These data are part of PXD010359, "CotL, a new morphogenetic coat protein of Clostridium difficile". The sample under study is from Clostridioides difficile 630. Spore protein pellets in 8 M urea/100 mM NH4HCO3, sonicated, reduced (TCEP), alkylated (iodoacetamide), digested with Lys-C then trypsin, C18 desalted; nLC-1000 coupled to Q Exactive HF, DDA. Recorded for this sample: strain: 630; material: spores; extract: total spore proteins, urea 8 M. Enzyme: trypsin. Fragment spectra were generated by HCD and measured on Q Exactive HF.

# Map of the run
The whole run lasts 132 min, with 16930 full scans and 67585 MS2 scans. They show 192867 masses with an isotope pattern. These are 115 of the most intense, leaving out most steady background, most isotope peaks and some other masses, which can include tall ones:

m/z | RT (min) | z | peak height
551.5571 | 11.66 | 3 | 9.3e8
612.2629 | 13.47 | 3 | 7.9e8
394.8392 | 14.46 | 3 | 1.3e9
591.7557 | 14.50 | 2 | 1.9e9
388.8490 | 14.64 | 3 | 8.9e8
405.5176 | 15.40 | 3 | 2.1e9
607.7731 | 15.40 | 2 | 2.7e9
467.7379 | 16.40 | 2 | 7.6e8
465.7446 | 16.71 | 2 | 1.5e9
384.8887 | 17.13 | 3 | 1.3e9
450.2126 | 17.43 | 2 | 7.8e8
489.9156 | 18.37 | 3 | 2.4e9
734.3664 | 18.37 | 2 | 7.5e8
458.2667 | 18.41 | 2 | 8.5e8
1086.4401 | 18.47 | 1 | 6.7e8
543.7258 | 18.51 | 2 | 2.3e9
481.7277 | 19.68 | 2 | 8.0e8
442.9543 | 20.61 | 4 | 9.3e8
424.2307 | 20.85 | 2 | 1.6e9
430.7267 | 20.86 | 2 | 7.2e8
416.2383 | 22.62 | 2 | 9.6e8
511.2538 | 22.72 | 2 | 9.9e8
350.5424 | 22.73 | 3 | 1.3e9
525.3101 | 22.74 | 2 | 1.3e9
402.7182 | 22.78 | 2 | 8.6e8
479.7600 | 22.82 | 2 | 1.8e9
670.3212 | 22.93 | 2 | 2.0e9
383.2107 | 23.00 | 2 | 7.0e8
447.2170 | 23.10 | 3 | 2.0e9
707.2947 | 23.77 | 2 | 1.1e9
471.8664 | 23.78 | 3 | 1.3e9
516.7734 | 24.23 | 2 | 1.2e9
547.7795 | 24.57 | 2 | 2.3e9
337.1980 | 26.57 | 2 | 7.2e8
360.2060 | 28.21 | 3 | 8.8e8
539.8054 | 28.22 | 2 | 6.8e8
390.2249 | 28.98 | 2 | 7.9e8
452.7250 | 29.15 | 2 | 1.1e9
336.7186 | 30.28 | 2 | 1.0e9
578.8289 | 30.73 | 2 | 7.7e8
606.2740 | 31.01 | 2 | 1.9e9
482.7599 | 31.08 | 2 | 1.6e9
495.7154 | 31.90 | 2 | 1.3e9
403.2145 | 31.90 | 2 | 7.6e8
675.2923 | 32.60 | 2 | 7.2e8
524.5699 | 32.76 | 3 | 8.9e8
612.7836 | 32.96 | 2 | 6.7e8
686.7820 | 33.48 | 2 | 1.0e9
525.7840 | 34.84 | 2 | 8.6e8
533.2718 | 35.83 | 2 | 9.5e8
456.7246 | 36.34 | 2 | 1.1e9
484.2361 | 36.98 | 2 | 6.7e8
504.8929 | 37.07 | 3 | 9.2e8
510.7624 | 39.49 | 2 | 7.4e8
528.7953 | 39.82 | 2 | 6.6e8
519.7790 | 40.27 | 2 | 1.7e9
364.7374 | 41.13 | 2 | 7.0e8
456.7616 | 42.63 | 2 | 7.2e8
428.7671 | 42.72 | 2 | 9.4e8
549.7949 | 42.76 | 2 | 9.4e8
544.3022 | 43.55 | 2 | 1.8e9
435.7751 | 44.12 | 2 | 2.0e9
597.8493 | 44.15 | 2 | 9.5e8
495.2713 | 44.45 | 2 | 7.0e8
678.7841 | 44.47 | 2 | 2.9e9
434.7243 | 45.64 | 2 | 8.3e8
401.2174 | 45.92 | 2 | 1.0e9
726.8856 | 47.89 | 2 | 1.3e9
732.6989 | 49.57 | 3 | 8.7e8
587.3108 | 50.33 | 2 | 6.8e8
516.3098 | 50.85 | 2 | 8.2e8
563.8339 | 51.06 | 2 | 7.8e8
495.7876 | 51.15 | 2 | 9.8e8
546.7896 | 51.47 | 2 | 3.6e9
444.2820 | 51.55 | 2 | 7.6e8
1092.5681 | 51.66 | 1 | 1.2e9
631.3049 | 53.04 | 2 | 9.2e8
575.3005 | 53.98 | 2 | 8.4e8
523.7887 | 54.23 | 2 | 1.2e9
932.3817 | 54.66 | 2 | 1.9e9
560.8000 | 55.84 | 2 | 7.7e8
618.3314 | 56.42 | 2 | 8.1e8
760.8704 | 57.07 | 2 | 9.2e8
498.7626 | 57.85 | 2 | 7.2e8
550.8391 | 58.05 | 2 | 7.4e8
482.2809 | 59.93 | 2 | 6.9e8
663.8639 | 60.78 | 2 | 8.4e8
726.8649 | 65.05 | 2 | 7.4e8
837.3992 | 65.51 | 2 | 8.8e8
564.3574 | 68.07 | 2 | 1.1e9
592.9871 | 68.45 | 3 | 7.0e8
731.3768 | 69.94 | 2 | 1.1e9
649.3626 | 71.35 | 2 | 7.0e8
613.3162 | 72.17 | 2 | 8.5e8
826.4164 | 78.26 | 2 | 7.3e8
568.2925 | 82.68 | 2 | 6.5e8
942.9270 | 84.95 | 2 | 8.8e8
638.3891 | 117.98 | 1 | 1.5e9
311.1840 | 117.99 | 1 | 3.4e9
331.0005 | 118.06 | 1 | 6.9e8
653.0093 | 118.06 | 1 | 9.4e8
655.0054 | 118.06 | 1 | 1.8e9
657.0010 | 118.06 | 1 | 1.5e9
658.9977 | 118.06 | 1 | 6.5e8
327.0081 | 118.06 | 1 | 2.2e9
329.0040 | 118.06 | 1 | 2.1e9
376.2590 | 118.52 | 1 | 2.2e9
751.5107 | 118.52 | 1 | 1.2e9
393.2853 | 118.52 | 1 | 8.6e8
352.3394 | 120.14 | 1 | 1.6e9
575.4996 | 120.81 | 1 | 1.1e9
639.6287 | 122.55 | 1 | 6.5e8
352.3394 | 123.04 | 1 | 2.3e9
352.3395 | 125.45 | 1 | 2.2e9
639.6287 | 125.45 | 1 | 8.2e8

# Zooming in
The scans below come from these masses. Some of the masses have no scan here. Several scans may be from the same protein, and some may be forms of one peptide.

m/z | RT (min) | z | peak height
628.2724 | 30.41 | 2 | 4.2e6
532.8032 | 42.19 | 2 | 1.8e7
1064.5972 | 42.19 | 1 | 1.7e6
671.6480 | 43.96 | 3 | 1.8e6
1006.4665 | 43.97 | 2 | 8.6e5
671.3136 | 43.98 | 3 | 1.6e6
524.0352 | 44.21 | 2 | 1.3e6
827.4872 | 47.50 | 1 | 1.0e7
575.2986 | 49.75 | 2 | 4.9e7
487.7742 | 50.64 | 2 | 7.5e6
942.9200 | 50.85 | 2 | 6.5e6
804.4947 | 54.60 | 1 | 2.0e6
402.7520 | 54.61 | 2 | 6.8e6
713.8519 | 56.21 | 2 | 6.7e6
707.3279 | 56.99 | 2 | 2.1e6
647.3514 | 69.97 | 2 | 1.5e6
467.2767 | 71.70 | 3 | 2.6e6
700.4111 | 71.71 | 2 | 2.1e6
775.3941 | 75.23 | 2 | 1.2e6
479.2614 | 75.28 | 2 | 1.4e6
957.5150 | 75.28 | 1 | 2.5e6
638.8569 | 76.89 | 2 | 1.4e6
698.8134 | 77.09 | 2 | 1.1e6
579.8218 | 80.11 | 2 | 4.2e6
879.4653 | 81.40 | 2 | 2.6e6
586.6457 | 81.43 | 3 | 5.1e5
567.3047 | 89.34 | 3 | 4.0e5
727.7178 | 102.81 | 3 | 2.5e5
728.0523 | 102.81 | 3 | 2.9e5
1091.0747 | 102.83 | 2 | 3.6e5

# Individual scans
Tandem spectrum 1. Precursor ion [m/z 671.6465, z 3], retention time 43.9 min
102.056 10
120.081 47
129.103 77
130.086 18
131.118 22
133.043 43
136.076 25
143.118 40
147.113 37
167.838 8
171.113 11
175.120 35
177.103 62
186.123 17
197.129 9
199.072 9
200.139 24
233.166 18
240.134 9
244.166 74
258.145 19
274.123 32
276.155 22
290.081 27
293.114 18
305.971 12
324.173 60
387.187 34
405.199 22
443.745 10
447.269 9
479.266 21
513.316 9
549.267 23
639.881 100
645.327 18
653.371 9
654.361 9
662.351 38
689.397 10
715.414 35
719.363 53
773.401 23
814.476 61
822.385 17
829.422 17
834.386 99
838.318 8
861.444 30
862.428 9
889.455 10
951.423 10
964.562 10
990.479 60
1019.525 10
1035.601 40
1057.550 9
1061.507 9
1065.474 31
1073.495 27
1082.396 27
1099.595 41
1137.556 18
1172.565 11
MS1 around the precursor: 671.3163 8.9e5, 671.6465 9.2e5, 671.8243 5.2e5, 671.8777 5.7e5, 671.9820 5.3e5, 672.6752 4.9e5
Hits:
1. KYEQLC[Carbamidomethyl]ENLDSNIEEK selected as M+1 (firm)
Source protein: ATP-binding protein (SAMEA1402399_03990, A0AB74QHF7)
Fragment annotation:
y7	834.386
y1-H2O	129.103
y6	719.363
imm. C(cam)	133.043
b5	662.351
y1	147.113
y3-H2O	387.187
b8	1065.474
imm. Y	136.076
b4	549.267
y2	276.155
y3	405.199
y2-H2O	258.145
b5-NH3	645.327
y1-NH3	130.086
b6	822.385
imm. E	102.056
b7	951.423
y9	1061.507

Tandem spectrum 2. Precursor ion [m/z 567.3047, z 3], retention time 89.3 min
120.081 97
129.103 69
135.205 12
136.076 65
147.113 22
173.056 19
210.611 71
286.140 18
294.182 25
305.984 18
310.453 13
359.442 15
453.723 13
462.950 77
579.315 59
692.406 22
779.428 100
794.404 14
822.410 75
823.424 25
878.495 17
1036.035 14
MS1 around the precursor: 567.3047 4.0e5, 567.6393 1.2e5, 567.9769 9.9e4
Hits:
1. GVAHDISAAVSLGEVFK (good)
Source protein: ATP-binding protein (SAMEA1402399_03990, A0AB74QHF7)
Fragment annotation:
y7	779.428
imm. F	120.081
b9	822.410
a2	129.103
y5	579.315
y2	294.182
y6	692.406
y1	147.113
GEV internal	286.140
y8	878.495

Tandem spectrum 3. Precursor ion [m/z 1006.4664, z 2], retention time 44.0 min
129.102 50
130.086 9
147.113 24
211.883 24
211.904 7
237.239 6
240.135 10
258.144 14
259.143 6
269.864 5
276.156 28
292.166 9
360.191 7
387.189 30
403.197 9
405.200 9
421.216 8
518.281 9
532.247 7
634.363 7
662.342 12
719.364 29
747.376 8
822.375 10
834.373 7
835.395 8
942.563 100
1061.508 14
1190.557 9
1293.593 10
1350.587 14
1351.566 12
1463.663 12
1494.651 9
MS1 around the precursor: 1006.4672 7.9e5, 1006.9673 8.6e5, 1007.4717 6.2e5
Hits:
1. KYEQLC[Carbamidomethyl]ENLDSNIEEK (firm)
Source protein: ATP-binding protein (SAMEA1402399_03990, A0AB74QHF7)
Fragment annotation:
y1-H2O	129.102
y3-H2O	387.189
y6	719.364
y2	276.156
y1	147.113
y2-H2O	258.144
y11	1350.587
y9	1061.508
b5	662.342
y12	1463.663
b10	1293.593
b6	822.375
b3-H2O	403.197
y1-NH3	130.086
y3	405.200
y10	1190.557
b12	1494.651
b2	292.166
y4	518.281
b3	421.216
y7	834.373
b4-NH3	532.247

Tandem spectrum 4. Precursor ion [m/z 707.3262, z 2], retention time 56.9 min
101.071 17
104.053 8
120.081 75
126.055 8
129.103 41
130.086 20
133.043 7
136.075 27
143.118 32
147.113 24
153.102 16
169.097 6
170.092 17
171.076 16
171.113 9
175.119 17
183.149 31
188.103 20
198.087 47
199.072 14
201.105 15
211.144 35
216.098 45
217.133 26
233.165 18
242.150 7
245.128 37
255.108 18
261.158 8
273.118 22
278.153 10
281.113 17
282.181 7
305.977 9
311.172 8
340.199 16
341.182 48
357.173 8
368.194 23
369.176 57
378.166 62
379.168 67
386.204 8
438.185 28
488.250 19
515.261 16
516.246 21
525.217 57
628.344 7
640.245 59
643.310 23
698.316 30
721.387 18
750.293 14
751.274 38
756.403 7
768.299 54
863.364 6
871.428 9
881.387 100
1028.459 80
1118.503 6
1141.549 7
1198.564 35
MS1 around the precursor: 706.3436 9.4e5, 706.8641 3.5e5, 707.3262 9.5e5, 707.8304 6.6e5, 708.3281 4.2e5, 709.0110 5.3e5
Hits:
1. QSGLFLQDSC[Carbamidomethyl]MK (firm)
Source protein: ATP-binding protein (SAMEA1402399_03990, A0AB74QHF7)
Fragment annotation:
y7	881.387
y8	1028.459
imm. F	120.081
y5	640.245
b4-NH3	369.176
y4	525.217
y6	768.299
b2-H2O	198.087
b2	216.098
y1-H2O	129.103
y6-NH3	751.274
a3	245.128
y10	1198.564
GL-CO internal	143.118
precursor-H2O 2+	698.316
y3	438.185
y1	147.113
y11 2+	643.310
b4-H2O	368.194
b3	273.118
b5-NH3	516.246
y1-NH3	130.086
a2	188.103
b3-H2O	255.108
LF-CO internal	233.165
a1	101.071
b5-H2O	515.261
y6-H2O	750.293
b2-NH3	199.072
y2	278.153
GL internal	171.113
b8-H2O	871.428
LF internal	261.158
b4	386.204
imm. M	104.053
LQ internal	242.150
y9	1141.549
b7-H2O	756.403
b6-H2O	628.344
imm. C(cam)	133.043
y7-H2O	863.364
b10-H2O	1118.503

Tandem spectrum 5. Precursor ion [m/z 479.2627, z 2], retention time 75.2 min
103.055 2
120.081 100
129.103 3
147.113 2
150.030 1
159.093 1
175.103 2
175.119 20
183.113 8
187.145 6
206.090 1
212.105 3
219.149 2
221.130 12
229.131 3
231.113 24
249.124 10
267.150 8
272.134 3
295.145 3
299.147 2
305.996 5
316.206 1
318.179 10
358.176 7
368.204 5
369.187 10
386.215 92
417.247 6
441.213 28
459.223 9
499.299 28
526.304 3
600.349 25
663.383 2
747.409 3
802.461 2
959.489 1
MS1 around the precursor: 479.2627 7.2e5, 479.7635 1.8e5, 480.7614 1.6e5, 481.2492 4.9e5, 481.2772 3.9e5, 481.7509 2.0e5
Hits:
1. [Gln->pyro-Glu]-QVFTLPNR (firm)
Source protein: ATP-binding protein (SAMEA1402399_03990, A0AB74QHF7)
Fragment annotation:
imm. F	120.081
y3	386.215
b4-H2O	441.213
y4	499.299
y5	600.349
FT-H2O internal	231.113
y1	175.119
FT-CO internal	221.130
FT internal	249.124
y3-NH3	369.187
b4	459.223
a2	183.113
b3	358.176
y3-H2O	368.204
PN internal	212.105
y6	747.409
y2-NH3	272.134

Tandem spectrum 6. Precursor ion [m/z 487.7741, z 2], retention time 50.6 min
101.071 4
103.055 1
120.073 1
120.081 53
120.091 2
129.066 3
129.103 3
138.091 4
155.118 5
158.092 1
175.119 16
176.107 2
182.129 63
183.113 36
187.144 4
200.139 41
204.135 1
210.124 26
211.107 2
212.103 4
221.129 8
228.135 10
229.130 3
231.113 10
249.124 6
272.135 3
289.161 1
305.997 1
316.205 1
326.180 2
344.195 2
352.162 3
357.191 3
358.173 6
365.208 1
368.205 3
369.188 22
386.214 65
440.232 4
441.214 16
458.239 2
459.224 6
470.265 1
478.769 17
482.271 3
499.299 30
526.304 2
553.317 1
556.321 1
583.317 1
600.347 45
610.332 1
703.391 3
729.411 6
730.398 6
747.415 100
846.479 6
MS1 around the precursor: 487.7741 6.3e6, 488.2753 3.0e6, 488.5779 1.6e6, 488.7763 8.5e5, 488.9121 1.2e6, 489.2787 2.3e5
Relative to scan 5, the neutral mass is about 17.02 Da heavier. Shared peaks include that scan's y1, y3, y4, y5 and y6.
Hits:
1. QVFTLPNR (firm)
Source protein: ATP-binding protein (SAMEA1402399_03990, A0AB74QHF7)
Fragment annotation:
y6	747.415
y3	386.214
imm. F	120.081
y5	600.347
a2	200.139
y4	499.299
b2-H2O	210.124
y3-NH3	369.188
precursor-H2O 2+	478.769
y1	175.119
FT-H2O internal	231.113
b2	228.135
FT-CO internal	221.129
b3-NH3	358.173
y6-H2O	729.411
y7	846.479
FT internal	249.124
b4-NH3	459.224
PN internal	212.103
a1	101.071
y2-NH3	272.135
b3-H2O	357.191
y3-H2O	368.205
y4-NH3	482.271
b4-H2O	458.239
b2-NH3	211.107
y1-NH3	158.092
y2	289.161
y5-NH3	583.317
y6-H2O 2+	365.208

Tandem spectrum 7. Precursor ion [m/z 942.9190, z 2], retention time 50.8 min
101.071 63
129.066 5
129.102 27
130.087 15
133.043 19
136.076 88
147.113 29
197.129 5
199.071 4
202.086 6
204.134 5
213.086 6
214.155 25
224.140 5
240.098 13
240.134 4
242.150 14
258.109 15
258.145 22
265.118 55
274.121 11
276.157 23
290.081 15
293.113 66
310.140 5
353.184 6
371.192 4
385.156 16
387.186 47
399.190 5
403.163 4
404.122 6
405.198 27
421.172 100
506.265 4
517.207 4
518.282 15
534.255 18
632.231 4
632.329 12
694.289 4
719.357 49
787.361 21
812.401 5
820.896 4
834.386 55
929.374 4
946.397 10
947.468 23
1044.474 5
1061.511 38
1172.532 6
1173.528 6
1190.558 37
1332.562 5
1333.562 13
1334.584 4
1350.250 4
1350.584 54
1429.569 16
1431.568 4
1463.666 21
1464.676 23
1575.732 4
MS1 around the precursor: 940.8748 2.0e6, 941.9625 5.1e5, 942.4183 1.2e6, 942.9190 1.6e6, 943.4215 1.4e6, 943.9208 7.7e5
Hits:
1. YEQLC[Carbamidomethyl]ENLDSNIEEK selected as M+1 (firm)
Source protein: ATP-binding protein (SAMEA1402399_03990, A0AB74QHF7)
Fragment annotation:
b3	421.172
imm. Y	136.076
b2	293.113
imm. Q	101.071
y7	834.386
a2	265.118
y11	1350.584
y6	719.357
y3-H2O	387.186
y9	1061.511
y10	1190.558
y1	147.113
y3	405.198
y1-H2O	129.102
QL-CO internal	214.155
y8	947.468
y2	276.157
y12 M+1	1464.676
y2-H2O	258.145
y12	1463.666
y13-H2O 2+	787.361
imm. C(cam)	133.043
b4	534.255
y4	518.282
C[Carbamidomethyl]E internal	290.081
y1-NH3	130.087
EQ internal	258.109
QL internal	242.150
y11-NH3	1333.562
EQ-H2O internal	240.098
y5	632.329
LC[Carbamidomethyl] internal	274.121
EQL-H2O internal	353.184
y10-NH3	1173.528
C[Carbamidomethyl]EN internal	404.122
b3-H2O	403.163
a4	506.265
LC[Carbamidomethyl]EN internal	517.207
b5	694.289
EQL internal	371.192

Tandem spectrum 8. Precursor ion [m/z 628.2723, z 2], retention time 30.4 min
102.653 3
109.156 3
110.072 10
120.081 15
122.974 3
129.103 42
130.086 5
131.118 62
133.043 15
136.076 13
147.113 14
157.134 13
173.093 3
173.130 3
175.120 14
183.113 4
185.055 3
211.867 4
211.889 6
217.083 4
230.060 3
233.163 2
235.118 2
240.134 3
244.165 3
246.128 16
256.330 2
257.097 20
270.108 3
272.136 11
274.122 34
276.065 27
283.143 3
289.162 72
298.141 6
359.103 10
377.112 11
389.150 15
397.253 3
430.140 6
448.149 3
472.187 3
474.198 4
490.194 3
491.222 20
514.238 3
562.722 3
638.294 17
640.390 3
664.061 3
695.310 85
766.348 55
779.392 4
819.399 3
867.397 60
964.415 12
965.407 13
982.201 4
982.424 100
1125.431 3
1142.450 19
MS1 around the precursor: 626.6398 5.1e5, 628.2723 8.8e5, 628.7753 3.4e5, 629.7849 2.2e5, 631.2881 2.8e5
Hits:
1. LC[Carbamidomethyl]DTAGFSDNR (firm)
Source protein: ATP-binding protein (SAMEA1402399_03990, A0AB74QHF7)
Fragment annotation:
y9	982.424
y6	695.310
y2	289.162
y8	867.397
y7	766.348
b2	274.122
C[Carbamidomethyl]D internal	276.065
y4	491.222
y10	1142.450
y5	638.294
a2	246.128
imm. C(cam)	133.043
imm. F	120.081
b3	389.150
y1	175.120
y9-H2O	964.415
C[Carbamidomethyl]DT internal	377.112
y2-NH3	272.136
C[Carbamidomethyl]DT-H2O internal	359.103
DT internal	217.083
y4-NH3	474.198
C[Carbamidomethyl]DTA internal	448.149
y10-H2O 2+	562.722
b4	490.194
TA internal	173.093
y10-NH3	1125.431
b4-H2O	472.187

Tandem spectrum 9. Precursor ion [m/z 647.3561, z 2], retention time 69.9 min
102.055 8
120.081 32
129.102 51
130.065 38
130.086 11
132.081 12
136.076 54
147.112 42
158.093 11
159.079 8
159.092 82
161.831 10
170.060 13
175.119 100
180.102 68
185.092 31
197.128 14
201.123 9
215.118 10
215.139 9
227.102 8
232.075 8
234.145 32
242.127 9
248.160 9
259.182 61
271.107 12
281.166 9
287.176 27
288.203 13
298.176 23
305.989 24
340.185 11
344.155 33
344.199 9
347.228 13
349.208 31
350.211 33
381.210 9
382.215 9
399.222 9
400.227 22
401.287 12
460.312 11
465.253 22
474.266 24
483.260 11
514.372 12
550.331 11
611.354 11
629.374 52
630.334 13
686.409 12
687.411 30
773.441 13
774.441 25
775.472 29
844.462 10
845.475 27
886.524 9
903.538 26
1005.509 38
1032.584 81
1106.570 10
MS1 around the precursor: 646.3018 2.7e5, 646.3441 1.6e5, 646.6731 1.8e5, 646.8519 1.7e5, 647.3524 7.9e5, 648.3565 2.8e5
Hits:
1. IM[Oxidation]EQNFIIIR selected as M+1 (firm)
Source protein: ATP-binding protein (SAMEA1402399_03990, A0AB74QHF7)
Fragment annotation:
y1	175.119
y8	1032.584
b8	1005.509
imm. F	120.081
y7	903.538
b2-CH4SO	197.128
y2	288.203
y3	401.287
y4	514.372
y1-NH3	158.093
imm. E	102.055

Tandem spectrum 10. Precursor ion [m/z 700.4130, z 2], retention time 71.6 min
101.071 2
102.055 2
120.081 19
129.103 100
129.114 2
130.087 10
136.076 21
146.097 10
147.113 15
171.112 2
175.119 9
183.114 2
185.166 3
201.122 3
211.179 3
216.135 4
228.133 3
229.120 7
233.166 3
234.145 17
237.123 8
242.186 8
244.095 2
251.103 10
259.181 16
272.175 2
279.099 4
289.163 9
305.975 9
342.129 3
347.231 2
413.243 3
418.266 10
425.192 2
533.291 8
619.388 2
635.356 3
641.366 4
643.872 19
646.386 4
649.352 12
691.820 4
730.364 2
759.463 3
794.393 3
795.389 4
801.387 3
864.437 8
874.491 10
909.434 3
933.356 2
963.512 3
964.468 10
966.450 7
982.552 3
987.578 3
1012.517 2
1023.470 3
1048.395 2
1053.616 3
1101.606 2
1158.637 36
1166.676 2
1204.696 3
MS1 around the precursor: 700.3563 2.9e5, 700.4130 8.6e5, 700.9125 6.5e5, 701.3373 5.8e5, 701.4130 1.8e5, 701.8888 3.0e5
Hits:
1. IKGNLDIIDALSK (firm)
Source protein: ATP-binding protein (SAMEA1402399_03990, A0AB74QHF7)
Fragment annotation:
y1-H2O	129.103
y11	1158.637
y12 2+	643.872
y2	234.145
y1	147.113
y8	874.491
y4	418.266
y1-NH3	130.087
y5	533.291
b2	242.186
y2-H2O	216.135
b6	641.366
y6	646.386
y9	987.578
y7	759.463
b9	982.552
y12-NH3 2+	635.356
b4	413.243
y10	1101.606
b11	1166.676
y3	347.231

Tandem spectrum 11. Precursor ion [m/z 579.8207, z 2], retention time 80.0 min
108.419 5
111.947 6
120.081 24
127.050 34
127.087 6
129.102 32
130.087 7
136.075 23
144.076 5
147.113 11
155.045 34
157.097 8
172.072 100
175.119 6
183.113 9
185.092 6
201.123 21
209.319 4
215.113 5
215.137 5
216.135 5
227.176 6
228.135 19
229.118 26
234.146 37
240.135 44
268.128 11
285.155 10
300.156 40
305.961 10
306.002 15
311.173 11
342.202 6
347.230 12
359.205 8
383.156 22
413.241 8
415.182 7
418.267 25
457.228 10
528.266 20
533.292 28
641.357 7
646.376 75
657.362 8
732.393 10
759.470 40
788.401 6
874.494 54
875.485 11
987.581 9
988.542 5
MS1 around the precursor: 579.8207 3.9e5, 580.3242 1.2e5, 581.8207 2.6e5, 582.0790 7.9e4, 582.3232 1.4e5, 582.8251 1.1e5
Relative to scan 10, this peptide measures about 241.18 Da lighter. The peaks in common include scan 10's y2, y3, y4, y5, y6, y7, y8 and y9.
Hits:
1. GNLDIIDALSK (firm)
Source protein: ATP-binding protein (SAMEA1402399_03990, A0AB74QHF7)
Fragment annotation:
b2	172.072
y6	646.376
y8	874.494
IDA internal	300.156
y7	759.470
y2	234.146
b2-NH3	155.045
y1-H2O	129.102
y5	533.292
LD internal	229.118
y4	418.267
b4-NH3	383.156
LS internal	201.123
NL internal	228.135
y3	347.230
y1	147.113
b3-NH3	268.128
b3	285.155
DIID internal	457.228
LS-H2O internal	183.113
y9	987.581
IIDA internal	413.241
y1-NH3	130.087
II internal	227.176
LDI internal	342.202
y2-H2O	216.135
a2	144.076

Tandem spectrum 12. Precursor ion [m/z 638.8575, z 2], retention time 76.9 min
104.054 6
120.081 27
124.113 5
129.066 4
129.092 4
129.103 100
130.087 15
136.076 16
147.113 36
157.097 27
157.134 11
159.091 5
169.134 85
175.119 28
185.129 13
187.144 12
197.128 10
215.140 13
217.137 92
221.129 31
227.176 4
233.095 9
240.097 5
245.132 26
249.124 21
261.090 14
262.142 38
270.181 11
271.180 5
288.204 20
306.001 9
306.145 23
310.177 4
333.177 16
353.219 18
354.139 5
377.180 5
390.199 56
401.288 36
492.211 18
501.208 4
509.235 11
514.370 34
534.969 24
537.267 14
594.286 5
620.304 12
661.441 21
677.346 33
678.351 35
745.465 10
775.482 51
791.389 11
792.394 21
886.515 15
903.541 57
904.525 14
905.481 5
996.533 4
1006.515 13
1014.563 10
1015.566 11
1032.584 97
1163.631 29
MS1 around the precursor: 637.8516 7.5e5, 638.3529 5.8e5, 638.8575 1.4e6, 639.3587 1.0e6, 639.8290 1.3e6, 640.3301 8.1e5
Hits:
1. IMEQNFIIIR (firm)
Source protein: ATP-binding protein (SAMEA1402399_03990, A0AB74QHF7)
Fragment annotation:
y8	1032.584
a2	217.137
y7	903.541
y6	775.482
y3	401.288
y4	514.370
y9	1163.631
y1	175.119
imm. F	120.081
b2	245.132
y5	661.441
y2	288.204
y7-NH3	886.515
y8-NH3	1015.566
imm. M	104.054
y2-NH3	271.180

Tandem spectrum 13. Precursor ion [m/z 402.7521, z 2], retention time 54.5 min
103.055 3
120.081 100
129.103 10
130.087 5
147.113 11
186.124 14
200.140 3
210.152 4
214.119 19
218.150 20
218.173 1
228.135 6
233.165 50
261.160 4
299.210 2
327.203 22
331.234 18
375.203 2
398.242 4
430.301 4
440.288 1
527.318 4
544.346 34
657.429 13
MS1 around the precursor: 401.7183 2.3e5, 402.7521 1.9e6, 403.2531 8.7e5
Hits:
1. FINVLAK (firm)
Source protein: ATP-binding protein (SAMEA1402399_03990, A0AB74QHF7)
Fragment annotation:
imm. F	120.081
a2	233.165
y5	544.346
INV internal	327.203
y2	218.150
NV internal	214.119
y3	331.234
NV-CO internal	186.124
y6	657.429
y1	147.113
y1-H2O	129.103
IN internal	228.135
y1-NH3	130.087
y4	430.301
y5-NH3	527.318
NVLA internal	398.242
b2	261.160
y2-H2O	200.140
b3	375.203
INVL internal	440.288

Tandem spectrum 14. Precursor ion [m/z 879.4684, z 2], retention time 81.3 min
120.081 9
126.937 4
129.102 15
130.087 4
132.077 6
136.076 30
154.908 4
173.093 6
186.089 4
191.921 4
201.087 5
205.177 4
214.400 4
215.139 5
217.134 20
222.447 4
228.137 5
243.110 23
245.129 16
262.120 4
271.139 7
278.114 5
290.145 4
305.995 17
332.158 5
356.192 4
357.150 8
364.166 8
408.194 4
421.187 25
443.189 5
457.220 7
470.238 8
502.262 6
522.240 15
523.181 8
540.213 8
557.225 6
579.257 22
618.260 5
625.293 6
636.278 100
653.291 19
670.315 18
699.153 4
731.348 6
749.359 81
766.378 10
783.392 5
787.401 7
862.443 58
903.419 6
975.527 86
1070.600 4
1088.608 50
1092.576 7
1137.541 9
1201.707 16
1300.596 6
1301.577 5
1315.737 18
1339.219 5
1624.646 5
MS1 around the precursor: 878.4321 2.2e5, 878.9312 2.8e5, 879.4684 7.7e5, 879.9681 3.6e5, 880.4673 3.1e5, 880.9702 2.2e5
Hits:
1. AENQNLILILGGTGC[Carbamidomethyl]GK (firm)
Source protein: ATP-binding protein (SAMEA1402399_03990, A0AB74QHF7)
Fragment annotation:
y7	636.278
y10	975.527
y8	749.359
y9	862.443
y11	1088.608
y4	421.187
NQ internal	243.110
y6	579.257
b6-NH3	653.291
y13	1315.737
b6	670.315
y12	1201.707
y5	522.240
y1-H2O	129.102
b7-NH3	766.378
y3	364.166
NQN internal	357.150
b5-NH3	540.213
NQNL internal	470.238
y8-H2O	731.348
a2	173.093
b5	557.225
b2	201.087
b4	443.189
b7	783.392
y7-H2O	618.260
y11-H2O	1070.600
QNL internal	356.192
y1-NH3	130.087

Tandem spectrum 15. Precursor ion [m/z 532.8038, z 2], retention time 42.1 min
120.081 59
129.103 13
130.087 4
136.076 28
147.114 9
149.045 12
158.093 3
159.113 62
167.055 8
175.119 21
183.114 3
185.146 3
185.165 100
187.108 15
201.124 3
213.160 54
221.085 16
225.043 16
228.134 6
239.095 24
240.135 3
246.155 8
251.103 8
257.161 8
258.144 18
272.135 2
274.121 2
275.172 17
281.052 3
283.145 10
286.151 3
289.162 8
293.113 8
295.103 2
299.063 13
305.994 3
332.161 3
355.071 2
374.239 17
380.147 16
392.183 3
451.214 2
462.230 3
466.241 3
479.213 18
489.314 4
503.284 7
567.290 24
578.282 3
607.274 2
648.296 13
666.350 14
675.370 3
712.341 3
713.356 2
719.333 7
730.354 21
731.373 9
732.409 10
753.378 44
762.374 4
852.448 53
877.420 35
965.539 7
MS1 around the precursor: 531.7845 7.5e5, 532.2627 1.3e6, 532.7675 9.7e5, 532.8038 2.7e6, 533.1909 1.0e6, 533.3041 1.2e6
Hits:
1. VLVSYEVQK (firm)
Source protein: ATP-binding protein (SAMEA1402399_03990, A0AB74QHF7)
Fragment annotation:
a2	185.165
VS-CO internal	159.113
b2	213.160
y7	852.448
y6	753.378
imm. Y	136.076
VSYE internal	479.213
y2-NH3	258.144
y2	275.172
y3	374.239
SYE internal	380.147
VS internal	187.108
y5	666.350
y1-H2O	129.103
y1	147.114
y2-H2O	257.161
SY internal	251.103
YE internal	293.113
y8	965.539
y4	503.284
VQ internal	228.134
y1-NH3	130.087
YEV internal	392.183

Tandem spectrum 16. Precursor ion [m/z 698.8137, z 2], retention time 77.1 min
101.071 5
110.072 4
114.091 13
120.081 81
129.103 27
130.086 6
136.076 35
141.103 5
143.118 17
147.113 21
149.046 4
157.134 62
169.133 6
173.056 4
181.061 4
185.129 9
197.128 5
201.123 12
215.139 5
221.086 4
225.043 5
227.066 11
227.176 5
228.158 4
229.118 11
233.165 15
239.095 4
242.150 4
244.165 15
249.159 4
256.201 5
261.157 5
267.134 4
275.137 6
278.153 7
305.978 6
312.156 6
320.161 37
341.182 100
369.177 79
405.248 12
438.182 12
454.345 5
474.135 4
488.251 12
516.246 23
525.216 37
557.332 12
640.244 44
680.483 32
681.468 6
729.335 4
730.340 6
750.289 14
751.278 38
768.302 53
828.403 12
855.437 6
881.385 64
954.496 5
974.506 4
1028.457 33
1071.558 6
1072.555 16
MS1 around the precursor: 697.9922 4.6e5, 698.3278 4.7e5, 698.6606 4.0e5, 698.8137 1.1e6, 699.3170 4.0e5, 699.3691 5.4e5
Relative to scan 4, this peptide measures about 17.02 Da lighter. Shared peaks include scan 4's y1, y2, y3, y4, y5, y6, y7 and y8. Moved by the same mass: that scan's b4 to 369.177.
Hits:
1. [Gln->pyro-Glu]-QSGLFLQDSC[Carbamidomethyl]MK (firm)
Source protein: ATP-binding protein (SAMEA1402399_03990, A0AB74QHF7)
Fragment annotation:
a4	341.182
imm. F	120.081
b4	369.177
y7	881.385
y6	768.302
y5	640.244
y6-NH3	751.278
y4	525.216
y8	1028.457
y1-H2O	129.103
b5	516.246
y1	147.113
y6-H2O	750.289
a5	488.251
y3	438.182
y2	278.153
y1-NH3	130.086
imm. Q	101.071
LQ internal	242.150
b2-H2O	181.061

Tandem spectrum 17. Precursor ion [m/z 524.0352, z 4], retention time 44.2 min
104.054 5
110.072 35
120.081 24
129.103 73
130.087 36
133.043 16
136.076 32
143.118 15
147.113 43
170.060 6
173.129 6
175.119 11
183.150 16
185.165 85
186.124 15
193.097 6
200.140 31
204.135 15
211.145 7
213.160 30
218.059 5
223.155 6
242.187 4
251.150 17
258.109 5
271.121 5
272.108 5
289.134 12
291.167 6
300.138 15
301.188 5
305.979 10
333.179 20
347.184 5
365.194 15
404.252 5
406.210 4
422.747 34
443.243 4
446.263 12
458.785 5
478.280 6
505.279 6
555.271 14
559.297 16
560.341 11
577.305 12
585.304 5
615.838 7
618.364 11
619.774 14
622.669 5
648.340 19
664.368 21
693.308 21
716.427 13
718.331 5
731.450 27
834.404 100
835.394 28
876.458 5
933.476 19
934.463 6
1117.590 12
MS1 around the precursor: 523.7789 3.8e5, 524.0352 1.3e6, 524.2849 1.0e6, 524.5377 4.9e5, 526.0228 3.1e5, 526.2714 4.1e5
Hits:
1. NIHLC[Carbamidomethyl]KPLASDEREGLLK (firm)
Source protein: ATP-binding protein (SAMEA1402399_03990, A0AB74QHF7)
Fragment annotation:
y1-H2O	129.103
y1	147.113
y1-NH3	130.087
imm. H	110.072
y7 2+	422.747
a2	200.140
y12 2+	664.368
imm. C(cam)	133.043
y10 2+	559.297
b3	365.194
b14 3+	555.271
y10	1117.590
y11 2+	615.838
b4	478.280
y16 3+	622.669
b3-H2O	347.184
y12 3+	443.243
y2-H2O	242.187

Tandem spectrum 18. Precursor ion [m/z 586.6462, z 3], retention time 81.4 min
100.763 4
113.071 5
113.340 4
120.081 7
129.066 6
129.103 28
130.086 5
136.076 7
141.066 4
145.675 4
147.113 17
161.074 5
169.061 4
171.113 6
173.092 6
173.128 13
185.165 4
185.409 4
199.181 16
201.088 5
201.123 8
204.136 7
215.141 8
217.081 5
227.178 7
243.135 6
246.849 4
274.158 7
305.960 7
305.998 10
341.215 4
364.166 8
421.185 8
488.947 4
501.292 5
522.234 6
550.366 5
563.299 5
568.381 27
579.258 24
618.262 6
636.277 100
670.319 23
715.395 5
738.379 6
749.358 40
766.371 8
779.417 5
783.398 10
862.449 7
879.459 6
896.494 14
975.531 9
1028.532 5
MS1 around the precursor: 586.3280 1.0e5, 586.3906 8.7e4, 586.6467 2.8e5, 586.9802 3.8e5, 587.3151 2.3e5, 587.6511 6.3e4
The same neutral mass as scan 14, in a different charge state and at about the same time. Recurring here: scan 14's y3, y4, y5, y6, y7, y8, y9 and y10.
Hits:
1. AENQNLILILGGTGC[Carbamidomethyl]GK (firm)
Source protein: ATP-binding protein (SAMEA1402399_03990, A0AB74QHF7)
Fragment annotation:
y7	636.277
y8	749.358
y1-H2O	129.103
y6	579.258
b6	670.319
y1	147.113
LI-CO internal	199.181
b8	896.494
b7	783.398
y10	975.531
y3	364.166
y4	421.185
b7-NH3	766.371
y9	862.449
LI internal	227.178
y2	204.136
y7-H2O	618.262
y5	522.234
LG internal	171.113
b8-NH3	879.459
a2	173.092
y15 2+	779.417
b2	201.088
y1-NH3	130.086

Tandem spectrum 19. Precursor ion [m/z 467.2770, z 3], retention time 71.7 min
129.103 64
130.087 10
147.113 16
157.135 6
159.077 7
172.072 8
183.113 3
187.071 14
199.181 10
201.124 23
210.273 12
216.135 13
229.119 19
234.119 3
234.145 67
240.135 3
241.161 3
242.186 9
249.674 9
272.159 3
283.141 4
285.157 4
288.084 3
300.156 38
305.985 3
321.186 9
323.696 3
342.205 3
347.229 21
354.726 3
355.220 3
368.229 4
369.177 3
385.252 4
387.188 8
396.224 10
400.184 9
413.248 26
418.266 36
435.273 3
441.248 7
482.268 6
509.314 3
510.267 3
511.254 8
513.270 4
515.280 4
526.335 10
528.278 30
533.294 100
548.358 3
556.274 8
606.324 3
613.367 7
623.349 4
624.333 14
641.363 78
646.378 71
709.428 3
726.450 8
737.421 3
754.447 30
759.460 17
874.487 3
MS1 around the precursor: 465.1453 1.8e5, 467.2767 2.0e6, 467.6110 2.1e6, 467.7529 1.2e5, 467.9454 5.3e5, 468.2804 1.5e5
The same neutral mass as scan 10, in a different charge state and at about the same time. Recurring here: scan 10's y1, y2, y3, y4, y5, y6, y7 and y8.
Hits:
1. IKGNLDIIDALSK (firm)
Source protein: ATP-binding protein (SAMEA1402399_03990, A0AB74QHF7)
Fragment annotation:
y5	533.294
b6	641.363
y6	646.378
y2	234.145
y1-H2O	129.103
IDA internal	300.156
y4	418.266
b7	754.447
b4	413.248
y4-NH3 2+	201.124
y3	347.229
LD internal	229.119
y7	759.460
y1	147.113
DA internal	187.071
b6-NH3	624.333
y2-H2O	216.135
b4-NH3	396.224
b5	526.335
y1-NH3	130.087
b2	242.186
b6 2+	321.186
GNLD internal	400.184
GN internal	172.072
DALS internal	387.188
a7	726.450
DA-CO internal	159.077
a6	613.367
y5-H2O	515.280
GNL internal	285.157
b6-H2O	623.349
ALS internal	272.159
LDI internal	342.205
b7-NH3	737.421
y8	874.487
b5-NH3	509.314
y6 2+	323.696

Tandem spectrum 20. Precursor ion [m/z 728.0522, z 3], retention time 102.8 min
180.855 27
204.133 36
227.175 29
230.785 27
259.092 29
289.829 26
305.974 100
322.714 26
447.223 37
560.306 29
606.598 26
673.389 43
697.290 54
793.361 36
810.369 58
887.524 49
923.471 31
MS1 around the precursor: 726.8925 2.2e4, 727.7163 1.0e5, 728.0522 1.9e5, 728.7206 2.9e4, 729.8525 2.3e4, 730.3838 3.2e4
Hits:
1. PENNNQLLEEITLLLNEGK selected as M+1 (good)
Source protein: ATP-binding protein (SAMEA1402399_03990, A0AB74QHF7)
Fragment annotation:
b7	810.369
b6	697.290
y8	887.524
y6	673.389
y4	447.223
y2	204.133
b7-NH3	793.361
b8	923.471
y5	560.306
EE internal	259.092
LL internal	227.175

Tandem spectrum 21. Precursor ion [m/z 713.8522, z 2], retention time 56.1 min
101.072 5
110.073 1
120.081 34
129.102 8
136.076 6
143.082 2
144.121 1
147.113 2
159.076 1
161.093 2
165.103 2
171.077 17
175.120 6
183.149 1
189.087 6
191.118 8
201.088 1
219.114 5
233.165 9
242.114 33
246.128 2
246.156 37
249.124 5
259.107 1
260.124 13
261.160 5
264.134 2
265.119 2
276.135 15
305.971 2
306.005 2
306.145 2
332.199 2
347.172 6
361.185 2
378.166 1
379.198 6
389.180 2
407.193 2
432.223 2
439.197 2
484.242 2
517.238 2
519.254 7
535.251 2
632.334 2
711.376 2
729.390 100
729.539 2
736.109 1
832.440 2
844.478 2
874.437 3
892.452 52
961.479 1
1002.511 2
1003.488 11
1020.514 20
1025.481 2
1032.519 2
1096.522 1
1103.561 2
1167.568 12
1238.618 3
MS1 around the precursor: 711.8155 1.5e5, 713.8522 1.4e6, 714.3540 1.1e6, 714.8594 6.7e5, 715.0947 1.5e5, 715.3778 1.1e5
Hits:
1. TSAFQYPISADAR (firm)
Source protein: ATP-binding protein (SAMEA1402399_03990, A0AB74QHF7)
Fragment annotation:
y7	729.390
y8	892.452
y2	246.156
imm. F	120.081
b3-H2O	242.114
y9	1020.514
b2-H2O	171.077
FQ internal	276.135
b3	260.124
y9-NH3	1003.488
AF-CO internal	191.118
y5	519.254
AFQ internal	347.172
y1	175.120
imm. Y	136.076
a4	379.198
b2	189.087
AF internal	219.114
imm. Q	101.072
y11	1238.618
y8-H2O	874.437
y3	361.185
a2	161.093
b4-H2O	389.180
PISAD internal	484.242
y6	632.334
b4	407.193
b5	535.251
y4	432.223
FQY internal	439.197
y9-H2O	1002.511
SAF internal	306.145
y7-H2O	711.376
b5-H2O	517.238
SA internal	159.076

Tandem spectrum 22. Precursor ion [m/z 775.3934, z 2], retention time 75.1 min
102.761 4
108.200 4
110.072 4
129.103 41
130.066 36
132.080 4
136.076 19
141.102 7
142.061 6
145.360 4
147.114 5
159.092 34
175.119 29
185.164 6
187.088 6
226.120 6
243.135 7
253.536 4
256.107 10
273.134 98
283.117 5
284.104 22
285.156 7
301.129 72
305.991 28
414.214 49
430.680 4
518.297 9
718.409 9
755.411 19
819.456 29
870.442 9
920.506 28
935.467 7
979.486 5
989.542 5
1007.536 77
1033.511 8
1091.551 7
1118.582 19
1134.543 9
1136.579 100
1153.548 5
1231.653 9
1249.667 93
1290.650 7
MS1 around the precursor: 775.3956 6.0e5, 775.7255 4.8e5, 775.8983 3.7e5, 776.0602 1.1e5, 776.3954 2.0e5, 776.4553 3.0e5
Hits:
1. NWLESTTSLTIER (firm)
Source protein: ATP-binding protein (SAMEA1402399_03990, A0AB74QHF7)
Fragment annotation:
y10	1136.579
a2	273.134
y11	1249.667
y9	1007.536
b2	301.129
b3	414.214
imm. W	159.092
y1	175.119
y7	819.456
y8	920.506
b2-NH3	284.104
y6	718.409
y4	518.297
y11-H2O	1231.653
LE internal	243.135
b2-H2O	283.117

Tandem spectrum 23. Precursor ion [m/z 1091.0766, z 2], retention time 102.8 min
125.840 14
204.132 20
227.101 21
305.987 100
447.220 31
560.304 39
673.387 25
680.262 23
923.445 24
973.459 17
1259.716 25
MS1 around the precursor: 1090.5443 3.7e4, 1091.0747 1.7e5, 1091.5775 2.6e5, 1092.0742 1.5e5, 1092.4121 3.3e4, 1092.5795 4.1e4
Hits:
1. PENNNQLLEEITLLLNEGK (good)
Source protein: ATP-binding protein (SAMEA1402399_03990, A0AB74QHF7)
Fragment annotation:
y5	560.304
y4	447.220
y6	673.387
b8	923.445
b6-NH3	680.262
b2	227.101
y2	204.132

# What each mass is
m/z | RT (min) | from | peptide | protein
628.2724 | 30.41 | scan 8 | LC[Carbamidomethyl]DTAGFSDNR | ATP-binding protein (A0AB74QHF7)
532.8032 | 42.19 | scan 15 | VLVSYEVQK | ATP-binding protein (A0AB74QHF7)
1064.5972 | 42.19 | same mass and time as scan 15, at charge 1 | VLVSYEVQK | ATP-binding protein (A0AB74QHF7)
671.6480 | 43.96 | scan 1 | KYEQLC[Carbamidomethyl]ENLDSNIEEK selected as M+1 | ATP-binding protein (A0AB74QHF7)
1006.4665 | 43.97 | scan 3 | KYEQLC[Carbamidomethyl]ENLDSNIEEK | ATP-binding protein (A0AB74QHF7)
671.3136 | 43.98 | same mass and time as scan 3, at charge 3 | KYEQLC[Carbamidomethyl]ENLDSNIEEK | ATP-binding protein (A0AB74QHF7)
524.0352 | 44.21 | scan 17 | NIHLC[Carbamidomethyl]KPLASDEREGLLK | ATP-binding protein (A0AB74QHF7)
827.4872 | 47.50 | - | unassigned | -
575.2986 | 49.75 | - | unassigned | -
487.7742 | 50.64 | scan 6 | QVFTLPNR | ATP-binding protein (A0AB74QHF7)
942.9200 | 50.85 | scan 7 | YEQLC[Carbamidomethyl]ENLDSNIEEK selected as M+1 | ATP-binding protein (A0AB74QHF7)
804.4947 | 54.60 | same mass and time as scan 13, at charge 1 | FINVLAK | ATP-binding protein (A0AB74QHF7)
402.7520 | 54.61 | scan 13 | FINVLAK | ATP-binding protein (A0AB74QHF7)
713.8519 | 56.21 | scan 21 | TSAFQYPISADAR | ATP-binding protein (A0AB74QHF7)
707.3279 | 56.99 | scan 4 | QSGLFLQDSC[Carbamidomethyl]MK | ATP-binding protein (A0AB74QHF7)
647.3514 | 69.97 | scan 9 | IM[Oxidation]EQNFIIIR selected as M+1 | ATP-binding protein (A0AB74QHF7)
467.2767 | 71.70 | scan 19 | IKGNLDIIDALSK | ATP-binding protein (A0AB74QHF7)
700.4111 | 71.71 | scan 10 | IKGNLDIIDALSK | ATP-binding protein (A0AB74QHF7)
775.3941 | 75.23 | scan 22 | NWLESTTSLTIER | ATP-binding protein (A0AB74QHF7)
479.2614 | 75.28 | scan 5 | [Gln->pyro-Glu]-QVFTLPNR | ATP-binding protein (A0AB74QHF7)
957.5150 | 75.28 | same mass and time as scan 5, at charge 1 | [Gln->pyro-Glu]-QVFTLPNR | ATP-binding protein (A0AB74QHF7)
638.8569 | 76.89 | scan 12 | IMEQNFIIIR | ATP-binding protein (A0AB74QHF7)
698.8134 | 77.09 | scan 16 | [Gln->pyro-Glu]-QSGLFLQDSC[Carbamidomethyl]MK | ATP-binding protein (A0AB74QHF7)
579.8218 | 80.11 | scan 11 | GNLDIIDALSK | ATP-binding protein (A0AB74QHF7)
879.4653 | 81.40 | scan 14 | AENQNLILILGGTGC[Carbamidomethyl]GK | ATP-binding protein (A0AB74QHF7)
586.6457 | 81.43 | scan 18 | AENQNLILILGGTGC[Carbamidomethyl]GK | ATP-binding protein (A0AB74QHF7)
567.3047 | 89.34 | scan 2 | GVAHDISAAVSLGEVFK | ATP-binding protein (A0AB74QHF7)
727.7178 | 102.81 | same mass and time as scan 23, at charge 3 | PENNNQLLEEITLLLNEGK | ATP-binding protein (A0AB74QHF7)
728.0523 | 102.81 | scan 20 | PENNNQLLEEITLLLNEGK selected as M+1 | ATP-binding protein (A0AB74QHF7)
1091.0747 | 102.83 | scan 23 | PENNNQLLEEITLLLNEGK | ATP-binding protein (A0AB74QHF7)

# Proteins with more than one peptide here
- Scans 1, 2, 3, 4, 5, 6, 7, 8, 9, 10, 11, 12, 13, 14, 15, 16, 17, 18, 19, 20, 21, 22 and 23: 16 peptides of ATP-binding protein (SAMEA1402399_03990, A0AB74QHF7). These scans cover residues 2-20, 26-42, 103-130, 198-213, 227-244, 256-268, 322-353, 358-370, 397-406 and 412-428 of its 831 residues.